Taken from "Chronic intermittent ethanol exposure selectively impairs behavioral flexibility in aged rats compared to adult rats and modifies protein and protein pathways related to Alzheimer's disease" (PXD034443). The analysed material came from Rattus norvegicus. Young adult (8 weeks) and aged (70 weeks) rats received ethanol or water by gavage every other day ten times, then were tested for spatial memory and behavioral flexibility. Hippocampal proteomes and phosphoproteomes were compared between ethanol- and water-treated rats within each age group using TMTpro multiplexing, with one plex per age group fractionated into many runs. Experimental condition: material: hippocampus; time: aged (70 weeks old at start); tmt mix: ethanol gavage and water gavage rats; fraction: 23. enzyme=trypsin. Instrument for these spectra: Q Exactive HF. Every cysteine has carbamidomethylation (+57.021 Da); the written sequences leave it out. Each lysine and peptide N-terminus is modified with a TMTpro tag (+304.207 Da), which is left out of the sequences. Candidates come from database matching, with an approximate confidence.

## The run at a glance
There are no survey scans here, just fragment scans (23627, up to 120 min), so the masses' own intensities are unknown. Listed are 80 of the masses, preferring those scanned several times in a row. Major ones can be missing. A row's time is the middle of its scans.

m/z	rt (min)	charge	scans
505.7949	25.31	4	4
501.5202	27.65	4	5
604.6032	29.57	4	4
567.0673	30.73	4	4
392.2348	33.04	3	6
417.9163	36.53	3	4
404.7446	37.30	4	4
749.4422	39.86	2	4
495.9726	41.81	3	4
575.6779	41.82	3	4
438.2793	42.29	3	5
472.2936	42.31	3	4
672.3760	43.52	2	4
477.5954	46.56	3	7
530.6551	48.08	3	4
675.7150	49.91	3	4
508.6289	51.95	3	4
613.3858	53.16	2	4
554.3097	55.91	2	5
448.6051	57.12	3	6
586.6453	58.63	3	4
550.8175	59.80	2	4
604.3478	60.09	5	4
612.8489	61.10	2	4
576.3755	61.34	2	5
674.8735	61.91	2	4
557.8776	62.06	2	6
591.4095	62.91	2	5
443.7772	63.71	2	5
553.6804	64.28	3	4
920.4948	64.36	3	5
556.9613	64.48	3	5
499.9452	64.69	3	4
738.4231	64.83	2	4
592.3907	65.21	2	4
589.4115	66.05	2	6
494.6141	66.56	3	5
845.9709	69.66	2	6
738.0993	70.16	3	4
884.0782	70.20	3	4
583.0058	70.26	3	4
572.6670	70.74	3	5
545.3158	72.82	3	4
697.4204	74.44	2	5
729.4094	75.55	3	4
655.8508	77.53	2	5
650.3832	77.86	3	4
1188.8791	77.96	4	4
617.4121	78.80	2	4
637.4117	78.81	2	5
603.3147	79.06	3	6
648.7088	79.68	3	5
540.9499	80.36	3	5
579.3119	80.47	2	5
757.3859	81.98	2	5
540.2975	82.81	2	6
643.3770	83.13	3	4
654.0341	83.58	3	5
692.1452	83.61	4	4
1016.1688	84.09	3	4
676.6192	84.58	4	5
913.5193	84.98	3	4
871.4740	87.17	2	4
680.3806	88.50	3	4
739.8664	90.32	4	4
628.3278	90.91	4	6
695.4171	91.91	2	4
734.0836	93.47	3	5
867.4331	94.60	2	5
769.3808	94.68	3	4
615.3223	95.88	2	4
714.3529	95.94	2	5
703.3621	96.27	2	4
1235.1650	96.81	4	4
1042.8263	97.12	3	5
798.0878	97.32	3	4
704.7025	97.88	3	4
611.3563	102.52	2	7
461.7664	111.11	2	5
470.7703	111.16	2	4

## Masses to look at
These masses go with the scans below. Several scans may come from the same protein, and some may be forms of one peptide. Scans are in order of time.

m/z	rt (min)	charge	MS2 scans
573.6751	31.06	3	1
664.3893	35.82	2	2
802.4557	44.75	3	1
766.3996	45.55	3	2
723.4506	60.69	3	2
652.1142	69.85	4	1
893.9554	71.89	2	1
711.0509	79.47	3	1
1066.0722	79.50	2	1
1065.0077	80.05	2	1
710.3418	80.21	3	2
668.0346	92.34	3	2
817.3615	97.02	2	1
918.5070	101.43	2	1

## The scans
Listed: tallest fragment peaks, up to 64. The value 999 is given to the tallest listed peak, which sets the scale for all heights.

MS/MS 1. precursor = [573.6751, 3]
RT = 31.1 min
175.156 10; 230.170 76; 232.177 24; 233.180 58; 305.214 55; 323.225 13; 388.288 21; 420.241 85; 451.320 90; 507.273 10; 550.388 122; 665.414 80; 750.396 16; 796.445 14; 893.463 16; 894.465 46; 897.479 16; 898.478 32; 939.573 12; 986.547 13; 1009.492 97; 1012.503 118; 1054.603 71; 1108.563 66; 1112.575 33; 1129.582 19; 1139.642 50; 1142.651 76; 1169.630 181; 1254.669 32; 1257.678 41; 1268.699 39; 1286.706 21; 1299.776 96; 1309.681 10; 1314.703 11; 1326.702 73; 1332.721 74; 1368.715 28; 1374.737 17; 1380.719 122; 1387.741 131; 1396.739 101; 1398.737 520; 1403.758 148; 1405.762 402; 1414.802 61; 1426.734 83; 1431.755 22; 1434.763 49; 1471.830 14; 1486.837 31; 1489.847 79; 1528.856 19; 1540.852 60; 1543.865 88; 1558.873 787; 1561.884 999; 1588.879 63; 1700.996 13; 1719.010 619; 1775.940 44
Best match: DSKDDVK, probability 0.90
Peak identities: precursor at 1719.010, b5 at 1169.630, y2 at 550.388, y6 at 1299.776, y1 at 451.320, b1 at 420.241, y3 at 665.414, b4 at 1054.603, whole tag at 305.214, b6 at 1268.699, b3 at 939.573, b2 at 507.273

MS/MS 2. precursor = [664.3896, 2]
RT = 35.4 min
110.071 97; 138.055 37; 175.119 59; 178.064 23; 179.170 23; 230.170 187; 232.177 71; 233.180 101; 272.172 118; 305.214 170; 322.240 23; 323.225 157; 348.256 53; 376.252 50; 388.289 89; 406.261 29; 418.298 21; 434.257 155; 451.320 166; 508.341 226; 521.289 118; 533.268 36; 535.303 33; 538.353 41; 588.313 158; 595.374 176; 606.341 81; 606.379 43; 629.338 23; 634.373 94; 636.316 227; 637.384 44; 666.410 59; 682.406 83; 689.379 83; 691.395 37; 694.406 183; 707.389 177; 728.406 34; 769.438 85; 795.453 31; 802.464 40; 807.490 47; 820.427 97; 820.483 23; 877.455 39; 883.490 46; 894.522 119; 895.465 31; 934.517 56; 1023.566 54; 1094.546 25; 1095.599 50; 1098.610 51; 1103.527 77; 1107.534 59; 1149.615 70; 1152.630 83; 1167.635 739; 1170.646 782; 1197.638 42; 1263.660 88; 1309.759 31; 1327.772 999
Best match: ESIGEGK, probability 0.99
Peak identities: precursor at 1327.772, y2 at 508.341, y4 at 694.406, whole tag at 305.214, y1 at 451.320, b1 at 434.257, y6 at 894.522, b2 at 521.289, b3 at 634.373, y5 at 807.490, y3 at 637.384, a3 at 606.379, b6 at 877.455, b4 at 691.395, a1 at 406.261

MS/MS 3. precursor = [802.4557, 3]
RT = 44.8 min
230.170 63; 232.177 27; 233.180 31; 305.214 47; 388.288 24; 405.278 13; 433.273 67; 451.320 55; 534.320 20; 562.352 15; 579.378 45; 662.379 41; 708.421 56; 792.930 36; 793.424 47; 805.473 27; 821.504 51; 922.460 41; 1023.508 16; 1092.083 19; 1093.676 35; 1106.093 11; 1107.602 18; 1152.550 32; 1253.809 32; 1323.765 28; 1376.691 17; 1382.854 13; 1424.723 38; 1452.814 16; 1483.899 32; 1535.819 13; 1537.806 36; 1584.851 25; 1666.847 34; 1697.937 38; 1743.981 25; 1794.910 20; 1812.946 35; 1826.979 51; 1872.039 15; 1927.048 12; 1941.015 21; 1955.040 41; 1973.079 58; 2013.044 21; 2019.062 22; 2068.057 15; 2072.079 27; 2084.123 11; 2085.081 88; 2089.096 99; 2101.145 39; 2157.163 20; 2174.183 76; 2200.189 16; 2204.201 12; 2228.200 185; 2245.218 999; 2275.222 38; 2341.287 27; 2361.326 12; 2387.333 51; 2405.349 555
Best match: QTQMETEKLEQK, probability 0.99
Peak identities: precursor at 2405.349, b1 at 433.273, y11 at 1973.079, y3 at 708.421, y1 at 451.320, y4 at 821.504, b10 at 1826.979, b4 at 793.424, whole tag at 305.214, y2 at 579.378, b5 at 922.460, b11 at 1955.040, b3 at 662.379, b9 at 1697.937, b8²⁺ at 792.930, b7 at 1152.550, y5 at 1253.809, y7 at 1483.899, b8 at 1584.851, y9 at 1743.981, b2 at 534.320, b6 at 1023.508, y2-NH3 at 562.352, y10 at 1872.039, y6 at 1382.854, a1 at 405.278, a11 at 1927.048

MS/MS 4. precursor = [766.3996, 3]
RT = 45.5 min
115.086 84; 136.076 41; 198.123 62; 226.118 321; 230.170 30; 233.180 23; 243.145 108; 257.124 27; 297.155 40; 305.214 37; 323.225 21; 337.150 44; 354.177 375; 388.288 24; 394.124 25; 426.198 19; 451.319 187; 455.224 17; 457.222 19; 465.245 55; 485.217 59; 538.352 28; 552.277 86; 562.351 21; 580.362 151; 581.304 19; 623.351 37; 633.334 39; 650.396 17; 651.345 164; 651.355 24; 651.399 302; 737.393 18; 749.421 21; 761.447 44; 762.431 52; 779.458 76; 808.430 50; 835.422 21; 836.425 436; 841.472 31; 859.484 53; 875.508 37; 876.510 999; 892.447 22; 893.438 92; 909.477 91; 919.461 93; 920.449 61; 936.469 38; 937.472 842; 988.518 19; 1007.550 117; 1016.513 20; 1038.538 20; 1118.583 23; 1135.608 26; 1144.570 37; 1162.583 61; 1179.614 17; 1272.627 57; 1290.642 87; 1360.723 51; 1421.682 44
Best match: CSVNATPQQMPQAEK, probability 0.99
Peak identities: y5 at 876.510, b6 at 937.472, b5 at 836.425, int PQQ at 354.177, int PQ at 226.118, y3 at 651.399, y1 at 451.319, b3 at 651.345, y2 at 580.362, y6 at 1007.550, b6-H2O at 919.461, a6 at 909.477, b9 at 1290.642, b2 at 552.277, y4 at 779.458, int PQ-CO at 198.123, b8 at 1162.583, b6-NH3 at 920.449, int PQQM at 485.217, b9-H2O at 1272.627, b1 at 465.245, y5-NH3 at 859.484, y4-NH3 at 762.431, y9 at 1360.723, a5 at 808.430, y4-H2O at 761.447, b10 at 1421.682, int PQA at 297.155, b3-H2O at 633.334, whole tag at 305.214, b8-H2O at 1144.570, a3 at 623.351, int QQ at 257.124, y7 at 1135.608, y7-NH3 at 1118.583, y2-H2O at 562.351, b7-H2O at 1016.513, int PQAE at 426.198, int TPQQ at 455.224

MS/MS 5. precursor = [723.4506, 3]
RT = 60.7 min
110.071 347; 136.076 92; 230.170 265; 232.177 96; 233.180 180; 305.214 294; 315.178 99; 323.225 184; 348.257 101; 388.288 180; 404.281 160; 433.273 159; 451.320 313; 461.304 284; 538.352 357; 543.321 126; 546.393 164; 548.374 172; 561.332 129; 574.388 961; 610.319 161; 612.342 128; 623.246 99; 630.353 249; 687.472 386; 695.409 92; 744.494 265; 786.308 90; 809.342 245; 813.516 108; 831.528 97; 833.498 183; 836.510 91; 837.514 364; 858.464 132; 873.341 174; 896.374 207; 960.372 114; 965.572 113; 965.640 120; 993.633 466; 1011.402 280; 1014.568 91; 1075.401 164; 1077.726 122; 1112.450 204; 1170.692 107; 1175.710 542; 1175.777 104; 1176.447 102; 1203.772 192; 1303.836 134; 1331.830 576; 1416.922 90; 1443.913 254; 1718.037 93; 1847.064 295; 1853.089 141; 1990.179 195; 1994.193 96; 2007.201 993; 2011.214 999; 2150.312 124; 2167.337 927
Best match: QQKPLQLWSK, probability 0.99
Peak identities: b6 at 1331.830, y7 at 1175.710, b3 at 993.633, y4 at 837.514, y2 at 538.352, y1 at 451.320, whole tag at 305.214, b5 at 1203.772, b1 at 433.273, a6 at 1303.836, b2 at 561.332, b2-H2O at 543.321, a3 at 965.640, y5 at 965.572, a5 at 1175.777, b9 at 1718.037

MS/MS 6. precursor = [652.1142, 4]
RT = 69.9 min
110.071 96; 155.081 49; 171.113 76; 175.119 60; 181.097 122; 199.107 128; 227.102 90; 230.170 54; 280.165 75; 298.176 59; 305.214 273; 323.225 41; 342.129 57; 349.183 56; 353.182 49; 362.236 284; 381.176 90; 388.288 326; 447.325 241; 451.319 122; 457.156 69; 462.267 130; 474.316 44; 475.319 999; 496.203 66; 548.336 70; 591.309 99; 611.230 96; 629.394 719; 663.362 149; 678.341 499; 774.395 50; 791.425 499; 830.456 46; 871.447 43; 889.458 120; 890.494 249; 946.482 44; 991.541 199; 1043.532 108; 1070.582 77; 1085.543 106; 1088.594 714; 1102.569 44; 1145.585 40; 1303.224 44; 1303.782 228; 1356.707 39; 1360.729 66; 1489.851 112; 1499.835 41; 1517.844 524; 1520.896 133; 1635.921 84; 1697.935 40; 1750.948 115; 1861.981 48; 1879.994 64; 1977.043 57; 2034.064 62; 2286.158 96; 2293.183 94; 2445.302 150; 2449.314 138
Best match: GLPGPEDDKPTVISELSSR, probability 0.99
Peak identities: b2 at 475.319, b4 at 629.394, y10 at 1088.594, b9 at 1517.844, y7 at 791.425, y6 at 678.341, b1 at 362.236, whole tag at 305.214, y8 at 890.494, a2 at 447.325, y9 at 991.541, int DDK at 663.362, y11 at 1520.896, y4 at 462.267, int PT at 199.107, int PT-H2O at 181.097, int PEDDK at 889.458, y13 at 1750.948, a9 at 1489.851, b8 at 1085.543, y5 at 591.309, int PGPEDD at 611.230, int PGPE at 381.176, int PE at 227.102, y12 at 1635.921, y10-H2O at 1070.582, int PT-CO at 171.113, int PTV-H2O at 280.165, int DK at 548.336, int PEDD at 457.156, int PGPED at 496.203, y14 at 1879.994, y16 at 2034.064, y1 at 175.119, int PTV at 298.176, int PED at 342.129, y15 at 1977.043, y3 at 349.183, y7-NH3 at 774.395, int PG at 155.081, y14-H2O at 1861.981, precursor²⁺ at 1303.224, b9-H2O at 1499.835, b11-H2O at 1697.935

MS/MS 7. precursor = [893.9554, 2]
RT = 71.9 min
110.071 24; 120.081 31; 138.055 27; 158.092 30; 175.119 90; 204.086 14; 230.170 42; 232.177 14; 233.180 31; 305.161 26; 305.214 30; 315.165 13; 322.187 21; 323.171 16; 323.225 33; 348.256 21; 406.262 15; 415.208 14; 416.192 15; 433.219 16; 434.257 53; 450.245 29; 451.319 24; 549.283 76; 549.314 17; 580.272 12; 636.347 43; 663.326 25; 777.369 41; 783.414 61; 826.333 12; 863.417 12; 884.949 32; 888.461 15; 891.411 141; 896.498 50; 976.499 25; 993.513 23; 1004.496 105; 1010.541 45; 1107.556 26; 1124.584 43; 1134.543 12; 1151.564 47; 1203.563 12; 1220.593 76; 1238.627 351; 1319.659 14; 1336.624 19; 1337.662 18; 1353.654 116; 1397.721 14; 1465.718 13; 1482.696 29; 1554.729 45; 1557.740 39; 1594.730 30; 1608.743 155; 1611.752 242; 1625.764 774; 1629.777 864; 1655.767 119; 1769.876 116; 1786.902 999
Best match: EDNNNLFSVQFR, probability 0.99
Peak identities: precursor at 1786.902, y10 at 1238.627, b5 at 891.411, y11 at 1353.654, b6 at 1004.496, y1 at 175.119, b8-H2O at 1220.593, b2 at 549.283, y6 at 783.414, b1 at 434.257, y7 at 896.498, b7 at 1151.564, y8 at 1010.541, y5 at 636.347, y9 at 1124.584, b4 at 777.369, precursor-H2O²⁺ at 884.949, immonium F at 120.081, y1-NH3 at 158.092, whole tag at 305.214, y3 at 450.245, y9-NH3 at 1107.556, y2-NH3 at 305.161, a6 at 976.499, b3 at 663.326, y8-NH3 at 993.513, y2 at 322.187, y11-NH3 at 1336.624, b9 at 1337.662, y4 at 549.314, y3-NH3 at 433.219, a1 at 406.262, b9-H2O at 1319.659, int SVQ at 315.165, b10 at 1465.718, b7-NH3 at 1134.543, a5 at 863.417

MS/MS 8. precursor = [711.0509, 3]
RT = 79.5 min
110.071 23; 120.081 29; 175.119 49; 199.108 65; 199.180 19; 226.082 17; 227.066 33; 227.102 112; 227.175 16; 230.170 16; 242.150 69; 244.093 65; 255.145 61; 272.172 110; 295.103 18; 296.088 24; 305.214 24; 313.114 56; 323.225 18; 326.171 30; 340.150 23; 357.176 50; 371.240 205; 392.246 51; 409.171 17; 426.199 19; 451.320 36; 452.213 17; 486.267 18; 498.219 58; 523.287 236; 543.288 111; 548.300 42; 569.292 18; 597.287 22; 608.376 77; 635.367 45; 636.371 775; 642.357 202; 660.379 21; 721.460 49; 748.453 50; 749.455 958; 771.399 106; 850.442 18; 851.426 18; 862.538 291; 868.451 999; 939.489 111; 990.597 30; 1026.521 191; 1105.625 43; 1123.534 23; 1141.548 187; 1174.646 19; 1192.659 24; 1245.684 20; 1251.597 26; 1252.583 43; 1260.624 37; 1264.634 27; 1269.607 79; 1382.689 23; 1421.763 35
Best match: SMIILQDSAPEVGDVPR, probability 0.99
Peak identities: y8 at 868.451, b4 at 749.455, b3 at 636.371, b5 at 862.538, b2 at 523.287, y3 at 371.240, y6 at 642.357, y10 at 1026.521, y11 at 1141.548, int PE at 227.102, y9 at 939.489, y5 at 543.288, y2 at 272.172, y7 at 771.399, y12 at 1269.607, a3 at 608.376, int LQ at 242.150, int PE-CO at 199.108, int QD at 244.093, y2-NH3 at 255.145, int PEVGD at 498.219, b1 at 392.246, int LQD at 357.176, a4 at 721.460, y1 at 175.119, b7 at 1105.625, y12-NH3 at 1252.583, int PEV at 326.171, b6 at 990.597, y12-H2O at 1251.597, b8 at 1192.659, whole tag at 305.214, y13 at 1382.689, y11-H2O at 1123.534, int PEVGDV at 597.287, b9-H2O at 1245.684, int II-CO at 199.180, b8-H2O at 1174.646, y8-NH3 at 851.426, y8-H2O at 850.442, y4 at 486.267, int II at 227.175

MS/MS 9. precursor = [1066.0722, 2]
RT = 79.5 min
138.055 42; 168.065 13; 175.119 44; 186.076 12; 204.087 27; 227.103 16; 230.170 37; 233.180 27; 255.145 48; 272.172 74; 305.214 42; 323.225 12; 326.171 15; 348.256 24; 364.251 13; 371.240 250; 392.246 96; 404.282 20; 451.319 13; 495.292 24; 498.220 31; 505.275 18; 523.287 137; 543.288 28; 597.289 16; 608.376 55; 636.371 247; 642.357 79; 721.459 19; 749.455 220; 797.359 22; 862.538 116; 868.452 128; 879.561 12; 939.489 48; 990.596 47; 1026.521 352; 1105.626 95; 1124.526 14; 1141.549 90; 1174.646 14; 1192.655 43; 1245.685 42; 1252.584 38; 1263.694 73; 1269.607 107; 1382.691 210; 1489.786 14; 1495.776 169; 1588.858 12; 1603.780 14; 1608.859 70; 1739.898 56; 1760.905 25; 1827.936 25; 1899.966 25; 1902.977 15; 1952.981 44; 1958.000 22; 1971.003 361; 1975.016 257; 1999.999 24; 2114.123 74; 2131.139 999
The same neutral mass as scan 8, at another charge and at about the same time. Recurring here: scan 8's y5, y6, y8, y9, y10, y11, y12 and y13.
Best match: SMIILQDSAPEVGDVPR, probability 0.99
Peak identities: precursor at 2131.139, y10 at 1026.521, y3 at 371.240, b3 at 636.371, b4 at 749.455, y13 at 1382.691, y14 at 1495.776, b2 at 523.287, y8 at 868.452, b5 at 862.538, y12 at 1269.607, b1 at 392.246, b7 at 1105.626, y11 at 1141.549, y6 at 642.357, y2 at 272.172, b9 at 1263.694, y15 at 1608.859, y16 at 1739.898, a3 at 608.376, y2-NH3 at 255.145, y9 at 939.489, b6 at 990.596, y1 at 175.119, b8 at 1192.655, b9-H2O at 1245.685, whole tag at 305.214, y12-NH3 at 1252.584, int PEVGD at 498.220, y5 at 543.288, b14 at 1760.905, a2 at 495.292, a4 at 721.459, b2-H2O at 505.275, int PE at 227.103, int PEVGDV at 597.289, int PEV at 326.171, b11 at 1489.786, b8-H2O at 1174.646, y11-NH3 at 1124.526, a1 at 364.251, b12 at 1588.858

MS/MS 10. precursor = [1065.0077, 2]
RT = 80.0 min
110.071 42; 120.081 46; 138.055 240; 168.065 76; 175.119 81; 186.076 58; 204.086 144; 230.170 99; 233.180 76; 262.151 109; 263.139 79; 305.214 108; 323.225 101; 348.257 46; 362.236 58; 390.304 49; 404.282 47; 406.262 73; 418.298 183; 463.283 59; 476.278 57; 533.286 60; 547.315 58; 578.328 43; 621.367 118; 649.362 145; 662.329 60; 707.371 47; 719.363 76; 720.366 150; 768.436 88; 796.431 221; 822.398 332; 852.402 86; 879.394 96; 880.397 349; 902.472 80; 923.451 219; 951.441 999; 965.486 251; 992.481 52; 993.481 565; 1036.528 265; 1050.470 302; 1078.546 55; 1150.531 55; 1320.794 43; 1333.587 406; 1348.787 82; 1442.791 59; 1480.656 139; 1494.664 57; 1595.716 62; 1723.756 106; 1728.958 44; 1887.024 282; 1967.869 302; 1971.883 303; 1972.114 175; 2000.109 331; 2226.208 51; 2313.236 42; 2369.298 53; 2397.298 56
Best match: TGWFPADCVEEVQMR, probability 0.99
Peak identities: y11 at 1333.587, y8 at 1050.470, b4 at 796.431, b3 at 649.362, y12 at 1480.656, a3 at 621.367, whole tag at 305.214, y14 at 1723.756, a4 at 768.436, y1 at 175.119, b1 at 406.262, y5 at 662.329, y4 at 533.286, b2 at 463.283, immonium F at 120.081

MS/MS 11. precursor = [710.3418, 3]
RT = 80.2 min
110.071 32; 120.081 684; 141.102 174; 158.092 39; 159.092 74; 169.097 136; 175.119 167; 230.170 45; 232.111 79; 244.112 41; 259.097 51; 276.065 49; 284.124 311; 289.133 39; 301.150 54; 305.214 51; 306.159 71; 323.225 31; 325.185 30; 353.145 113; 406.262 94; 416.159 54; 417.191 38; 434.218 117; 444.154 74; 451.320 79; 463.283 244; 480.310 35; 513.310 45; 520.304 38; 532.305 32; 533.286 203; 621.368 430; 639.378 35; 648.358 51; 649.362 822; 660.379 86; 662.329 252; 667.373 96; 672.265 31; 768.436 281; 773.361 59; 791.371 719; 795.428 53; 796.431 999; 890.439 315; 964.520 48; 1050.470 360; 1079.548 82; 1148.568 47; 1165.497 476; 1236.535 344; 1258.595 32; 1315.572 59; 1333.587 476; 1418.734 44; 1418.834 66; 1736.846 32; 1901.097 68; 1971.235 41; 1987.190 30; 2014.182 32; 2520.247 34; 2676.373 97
Same neutral mass as scan 10, in a different charge state and at about the same time. Recurring here: that scan's b2, b3, b4, y1, y4, y5, y8 and y11.
Best match: TGWFPADCVEEVQMR, probability 0.99
Peak identities: b4 at 796.431, b3 at 649.362, y6 at 791.371, immonium F at 120.081, y11 at 1333.587, y9 at 1165.497, a3 at 621.368, y8 at 1050.470, y10 at 1236.535, y7 at 890.439, int PAD at 284.124, a4 at 768.436, y5 at 662.329, b2 at 463.283, y4 at 533.286, int PA-CO at 141.102, y1 at 175.119, int PA at 169.097, y3 at 434.218, b1 at 406.262, b7 at 1079.548, immonium W at 159.092, int PADC at 444.154, y2 at 306.159, y11-H2O at 1315.572, y6-H2O at 773.361, whole tag at 305.214, int DC at 276.065, b6 at 964.520, y1-NH3 at 158.092, y2-NH3 at 289.133, y3-NH3 at 417.191, int PADCVE at 672.265

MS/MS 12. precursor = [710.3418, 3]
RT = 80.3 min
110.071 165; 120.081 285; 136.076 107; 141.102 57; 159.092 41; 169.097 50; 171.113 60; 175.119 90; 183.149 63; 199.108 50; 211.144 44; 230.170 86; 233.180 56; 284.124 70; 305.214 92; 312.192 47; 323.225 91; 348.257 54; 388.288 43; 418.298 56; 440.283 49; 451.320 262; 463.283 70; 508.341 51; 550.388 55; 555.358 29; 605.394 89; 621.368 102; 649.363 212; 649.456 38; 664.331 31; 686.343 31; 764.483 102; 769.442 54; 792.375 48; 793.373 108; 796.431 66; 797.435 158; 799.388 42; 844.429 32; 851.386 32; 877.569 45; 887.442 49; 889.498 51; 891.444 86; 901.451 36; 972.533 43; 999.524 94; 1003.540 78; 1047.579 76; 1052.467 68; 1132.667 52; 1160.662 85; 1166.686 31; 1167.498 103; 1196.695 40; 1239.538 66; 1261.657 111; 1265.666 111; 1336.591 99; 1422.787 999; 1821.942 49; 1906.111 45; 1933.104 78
The same precursor as scan 11 and at about the same time. The peaks in common include that scan's b2, b3, b4 and y1.
Best match: TGWFPADCVEEVQMR, probability 0.90
Peak identities: immonium F at 120.081, b3 at 649.363, a3 at 621.368, whole tag at 305.214, y1 at 175.119, b2 at 463.283, b4 at 796.431, immonium W at 159.092

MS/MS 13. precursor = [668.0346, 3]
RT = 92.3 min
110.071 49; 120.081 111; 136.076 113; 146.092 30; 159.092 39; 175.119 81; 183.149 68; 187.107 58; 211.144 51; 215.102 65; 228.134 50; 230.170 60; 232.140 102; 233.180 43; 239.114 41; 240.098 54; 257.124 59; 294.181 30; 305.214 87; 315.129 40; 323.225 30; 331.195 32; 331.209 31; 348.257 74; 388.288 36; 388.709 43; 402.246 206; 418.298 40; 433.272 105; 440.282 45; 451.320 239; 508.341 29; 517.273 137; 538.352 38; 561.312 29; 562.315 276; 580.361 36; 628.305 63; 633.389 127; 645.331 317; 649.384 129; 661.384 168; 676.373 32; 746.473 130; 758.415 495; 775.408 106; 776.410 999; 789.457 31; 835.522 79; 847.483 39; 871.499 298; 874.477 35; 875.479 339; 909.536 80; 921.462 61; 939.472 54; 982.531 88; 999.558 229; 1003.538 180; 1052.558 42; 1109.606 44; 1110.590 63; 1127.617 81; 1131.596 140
Best match: QEVDVQQLIQDAVGR, probability 0.99
Peak identities: b4 at 776.410, y7 at 758.415, b5 at 875.479, y6 at 645.331, y8 at 871.499, b2 at 562.315, y9 at 999.558, y4 at 402.246, b6 at 1003.538, b3 at 661.384, b7 at 1131.596, y5 at 517.273, a3 at 633.389, b1 at 433.272, y2 at 232.140, y9-NH3 at 982.531, whole tag at 305.214, y10 at 1127.617, y1 at 175.119, int VD at 215.102, y10-NH3 at 1110.590, y6-NH3 at 628.305, int QQ at 257.124, int VD-CO at 187.107, int VQ at 228.134, y10-H2O at 1109.606, int QDA at 315.129, a5 at 847.483, y3 at 331.209

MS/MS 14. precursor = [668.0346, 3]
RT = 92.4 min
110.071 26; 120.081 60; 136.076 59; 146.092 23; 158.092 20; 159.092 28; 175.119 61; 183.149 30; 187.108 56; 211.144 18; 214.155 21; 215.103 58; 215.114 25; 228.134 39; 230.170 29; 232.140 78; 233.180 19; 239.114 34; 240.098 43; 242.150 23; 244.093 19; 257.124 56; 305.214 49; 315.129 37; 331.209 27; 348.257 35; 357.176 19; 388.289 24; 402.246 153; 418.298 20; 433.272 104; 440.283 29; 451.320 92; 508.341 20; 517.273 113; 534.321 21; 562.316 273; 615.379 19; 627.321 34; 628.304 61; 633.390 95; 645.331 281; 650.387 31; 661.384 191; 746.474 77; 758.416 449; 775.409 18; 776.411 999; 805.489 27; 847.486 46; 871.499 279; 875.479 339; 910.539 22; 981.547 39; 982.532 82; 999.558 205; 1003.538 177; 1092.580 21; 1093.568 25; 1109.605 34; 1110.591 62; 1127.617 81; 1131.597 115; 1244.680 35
The same precursor as scan 13 and at about the same time. The peaks in common include that scan's y3, y4, y5, y6, y7, y8, y9 and y10.
Best match: QEVDVQQLIQDAVGR, probability 0.99
Peak identities: b4 at 776.411, y7 at 758.416, b5 at 875.479, y6 at 645.331, y8 at 871.499, b2 at 562.316, y9 at 999.558, b3 at 661.384, b6 at 1003.538, y4 at 402.246, b7 at 1131.597, y5 at 517.273, b1 at 433.272, a3 at 633.390, y9-NH3 at 982.532, y10 at 1127.617, y2 at 232.140, y10-NH3 at 1110.591, y6-NH3 at 628.304, y1 at 175.119, int VD at 215.103, int VD-CO at 187.108, int QQ at 257.124, whole tag at 305.214, a5 at 847.486, int VQ at 228.134, y9-H2O at 981.547, int QDA at 315.129, b8 at 1244.680, y10-H2O at 1109.605, y6-H2O at 627.321, y3 at 331.209, y2-NH3 at 215.114, int QL at 242.150, a2 at 534.321, int QL-CO at 214.155, y1-NH3 at 158.092, int QD at 244.093, int IQD at 357.176

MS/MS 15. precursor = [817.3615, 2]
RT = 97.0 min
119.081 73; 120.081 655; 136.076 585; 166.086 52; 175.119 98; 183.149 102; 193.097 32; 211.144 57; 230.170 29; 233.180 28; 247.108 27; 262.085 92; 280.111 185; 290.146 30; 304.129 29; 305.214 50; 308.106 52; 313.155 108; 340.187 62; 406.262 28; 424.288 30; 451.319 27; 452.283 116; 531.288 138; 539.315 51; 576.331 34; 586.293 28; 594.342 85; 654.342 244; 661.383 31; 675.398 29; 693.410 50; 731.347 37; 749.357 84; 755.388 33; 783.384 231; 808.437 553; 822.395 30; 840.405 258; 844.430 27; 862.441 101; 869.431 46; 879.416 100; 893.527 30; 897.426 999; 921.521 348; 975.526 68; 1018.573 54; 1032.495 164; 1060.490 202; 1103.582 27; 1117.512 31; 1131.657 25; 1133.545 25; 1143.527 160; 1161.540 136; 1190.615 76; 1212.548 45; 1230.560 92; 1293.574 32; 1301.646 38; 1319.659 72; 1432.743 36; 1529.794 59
Best match: FSDEGGYTCFF, probability 0.99
Peak identities: b6 at 897.426, immonium F at 120.081, immonium Y at 136.076, b5 at 840.405, b3 at 654.342, b4 at 783.384, b7 at 1060.490, int CF-CO at 280.111, a7 at 1032.495, b8-H2O at 1143.527, b8 at 1161.540, b1 at 452.283, y2 at 313.155, b6-H2O at 879.416, int TC at 262.085, int CF at 308.106, y1 at 166.086, b2 at 539.315, whole tag at 305.214, a6 at 869.431, a4 at 755.388, b5-H2O at 822.395, a1 at 424.288, a8 at 1133.545

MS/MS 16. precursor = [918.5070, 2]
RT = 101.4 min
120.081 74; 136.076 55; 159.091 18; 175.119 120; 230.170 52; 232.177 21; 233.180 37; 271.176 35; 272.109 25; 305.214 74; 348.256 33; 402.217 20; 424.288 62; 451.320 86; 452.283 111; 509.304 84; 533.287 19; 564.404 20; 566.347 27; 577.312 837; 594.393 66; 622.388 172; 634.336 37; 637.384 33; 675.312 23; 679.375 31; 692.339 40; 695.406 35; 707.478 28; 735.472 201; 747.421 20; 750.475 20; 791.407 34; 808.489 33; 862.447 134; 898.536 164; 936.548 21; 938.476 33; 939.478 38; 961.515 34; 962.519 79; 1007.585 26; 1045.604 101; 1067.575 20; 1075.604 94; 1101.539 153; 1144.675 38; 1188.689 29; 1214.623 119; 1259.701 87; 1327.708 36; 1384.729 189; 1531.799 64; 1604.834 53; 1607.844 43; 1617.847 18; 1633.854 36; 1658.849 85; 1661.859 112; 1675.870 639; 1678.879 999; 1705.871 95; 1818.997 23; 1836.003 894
Best match: FGLIYFVDGTMIR, probability 0.99
Peak identities: precursor at 1836.003, y5 at 577.312, b4 at 735.472, y12 at 1384.729, b3 at 622.388, b5 at 898.536, y9 at 1101.539, y1 at 175.119, y10 at 1214.623, b1 at 452.283, b6 at 1045.604, b8 at 1259.701, b2 at 509.304, immonium F at 120.081, whole tag at 305.214, a3 at 594.393, a1 at 424.288, immonium Y at 136.076, y6 at 692.339, b7 at 1144.675, y8 isotope at 939.478, y11 at 1327.708, y2-NH3 at 271.176, y7 at 791.407, y8 at 938.476, a4 at 707.478, y6-NH3 at 675.312, y3-NH3 at 402.217

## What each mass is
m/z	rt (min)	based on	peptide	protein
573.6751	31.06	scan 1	DSKDDVK	Safb2
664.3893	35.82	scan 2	ESIGEGK	Mog
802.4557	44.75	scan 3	QTQMETEKLEQK	Pitrm1
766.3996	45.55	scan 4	CSVNATPQQMPQAEK	Pitrm1
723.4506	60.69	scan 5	QQKPLQLWSK	Shank3
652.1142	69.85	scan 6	GLPGPEDDKPTVISELSSR	Shank3
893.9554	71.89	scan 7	EDNNNLFSVQFR	Pitrm1
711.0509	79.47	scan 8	SMIILQDSAPEVGDVPR	Shank3
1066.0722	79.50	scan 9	SMIILQDSAPEVGDVPR	Shank3
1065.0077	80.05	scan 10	TGWFPADCVEEVQMR	Shank3
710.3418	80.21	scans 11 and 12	TGWFPADCVEEVQMR	Shank3
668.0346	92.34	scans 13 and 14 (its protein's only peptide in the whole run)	QEVDVQQLIQDAVGR	Gsdme (rests on one peptide)
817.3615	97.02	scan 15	FSDEGGYTCFF	Mog
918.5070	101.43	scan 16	FGLIYFVDGTMIR	Tenm4

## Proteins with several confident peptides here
- Scans 2 and 15: 2 peptides of Myelin-oligodendrocyte glycoprotein (Mog, Q63345). These scans cover residues 101-107 and 117-127 of its 245 residues.
- Scans 3, 4 and 7: 3 peptides of Presequence protease, mitochondrial (Pitrm1, A0A0G2K6D5). These scans cover residues 81-92, 513-524 and 779-793 of its 1035 residues.
- Scans 5, 6, 8, 9, 10, 11 and 12: 4 peptides of SH3 and multiple ankyrin repeat domains protein 3 (Shank3, Q9JLU4). These scans cover residues 516-530, 891-907, 1483-1501 and 1670-1679 of its 1740 residues.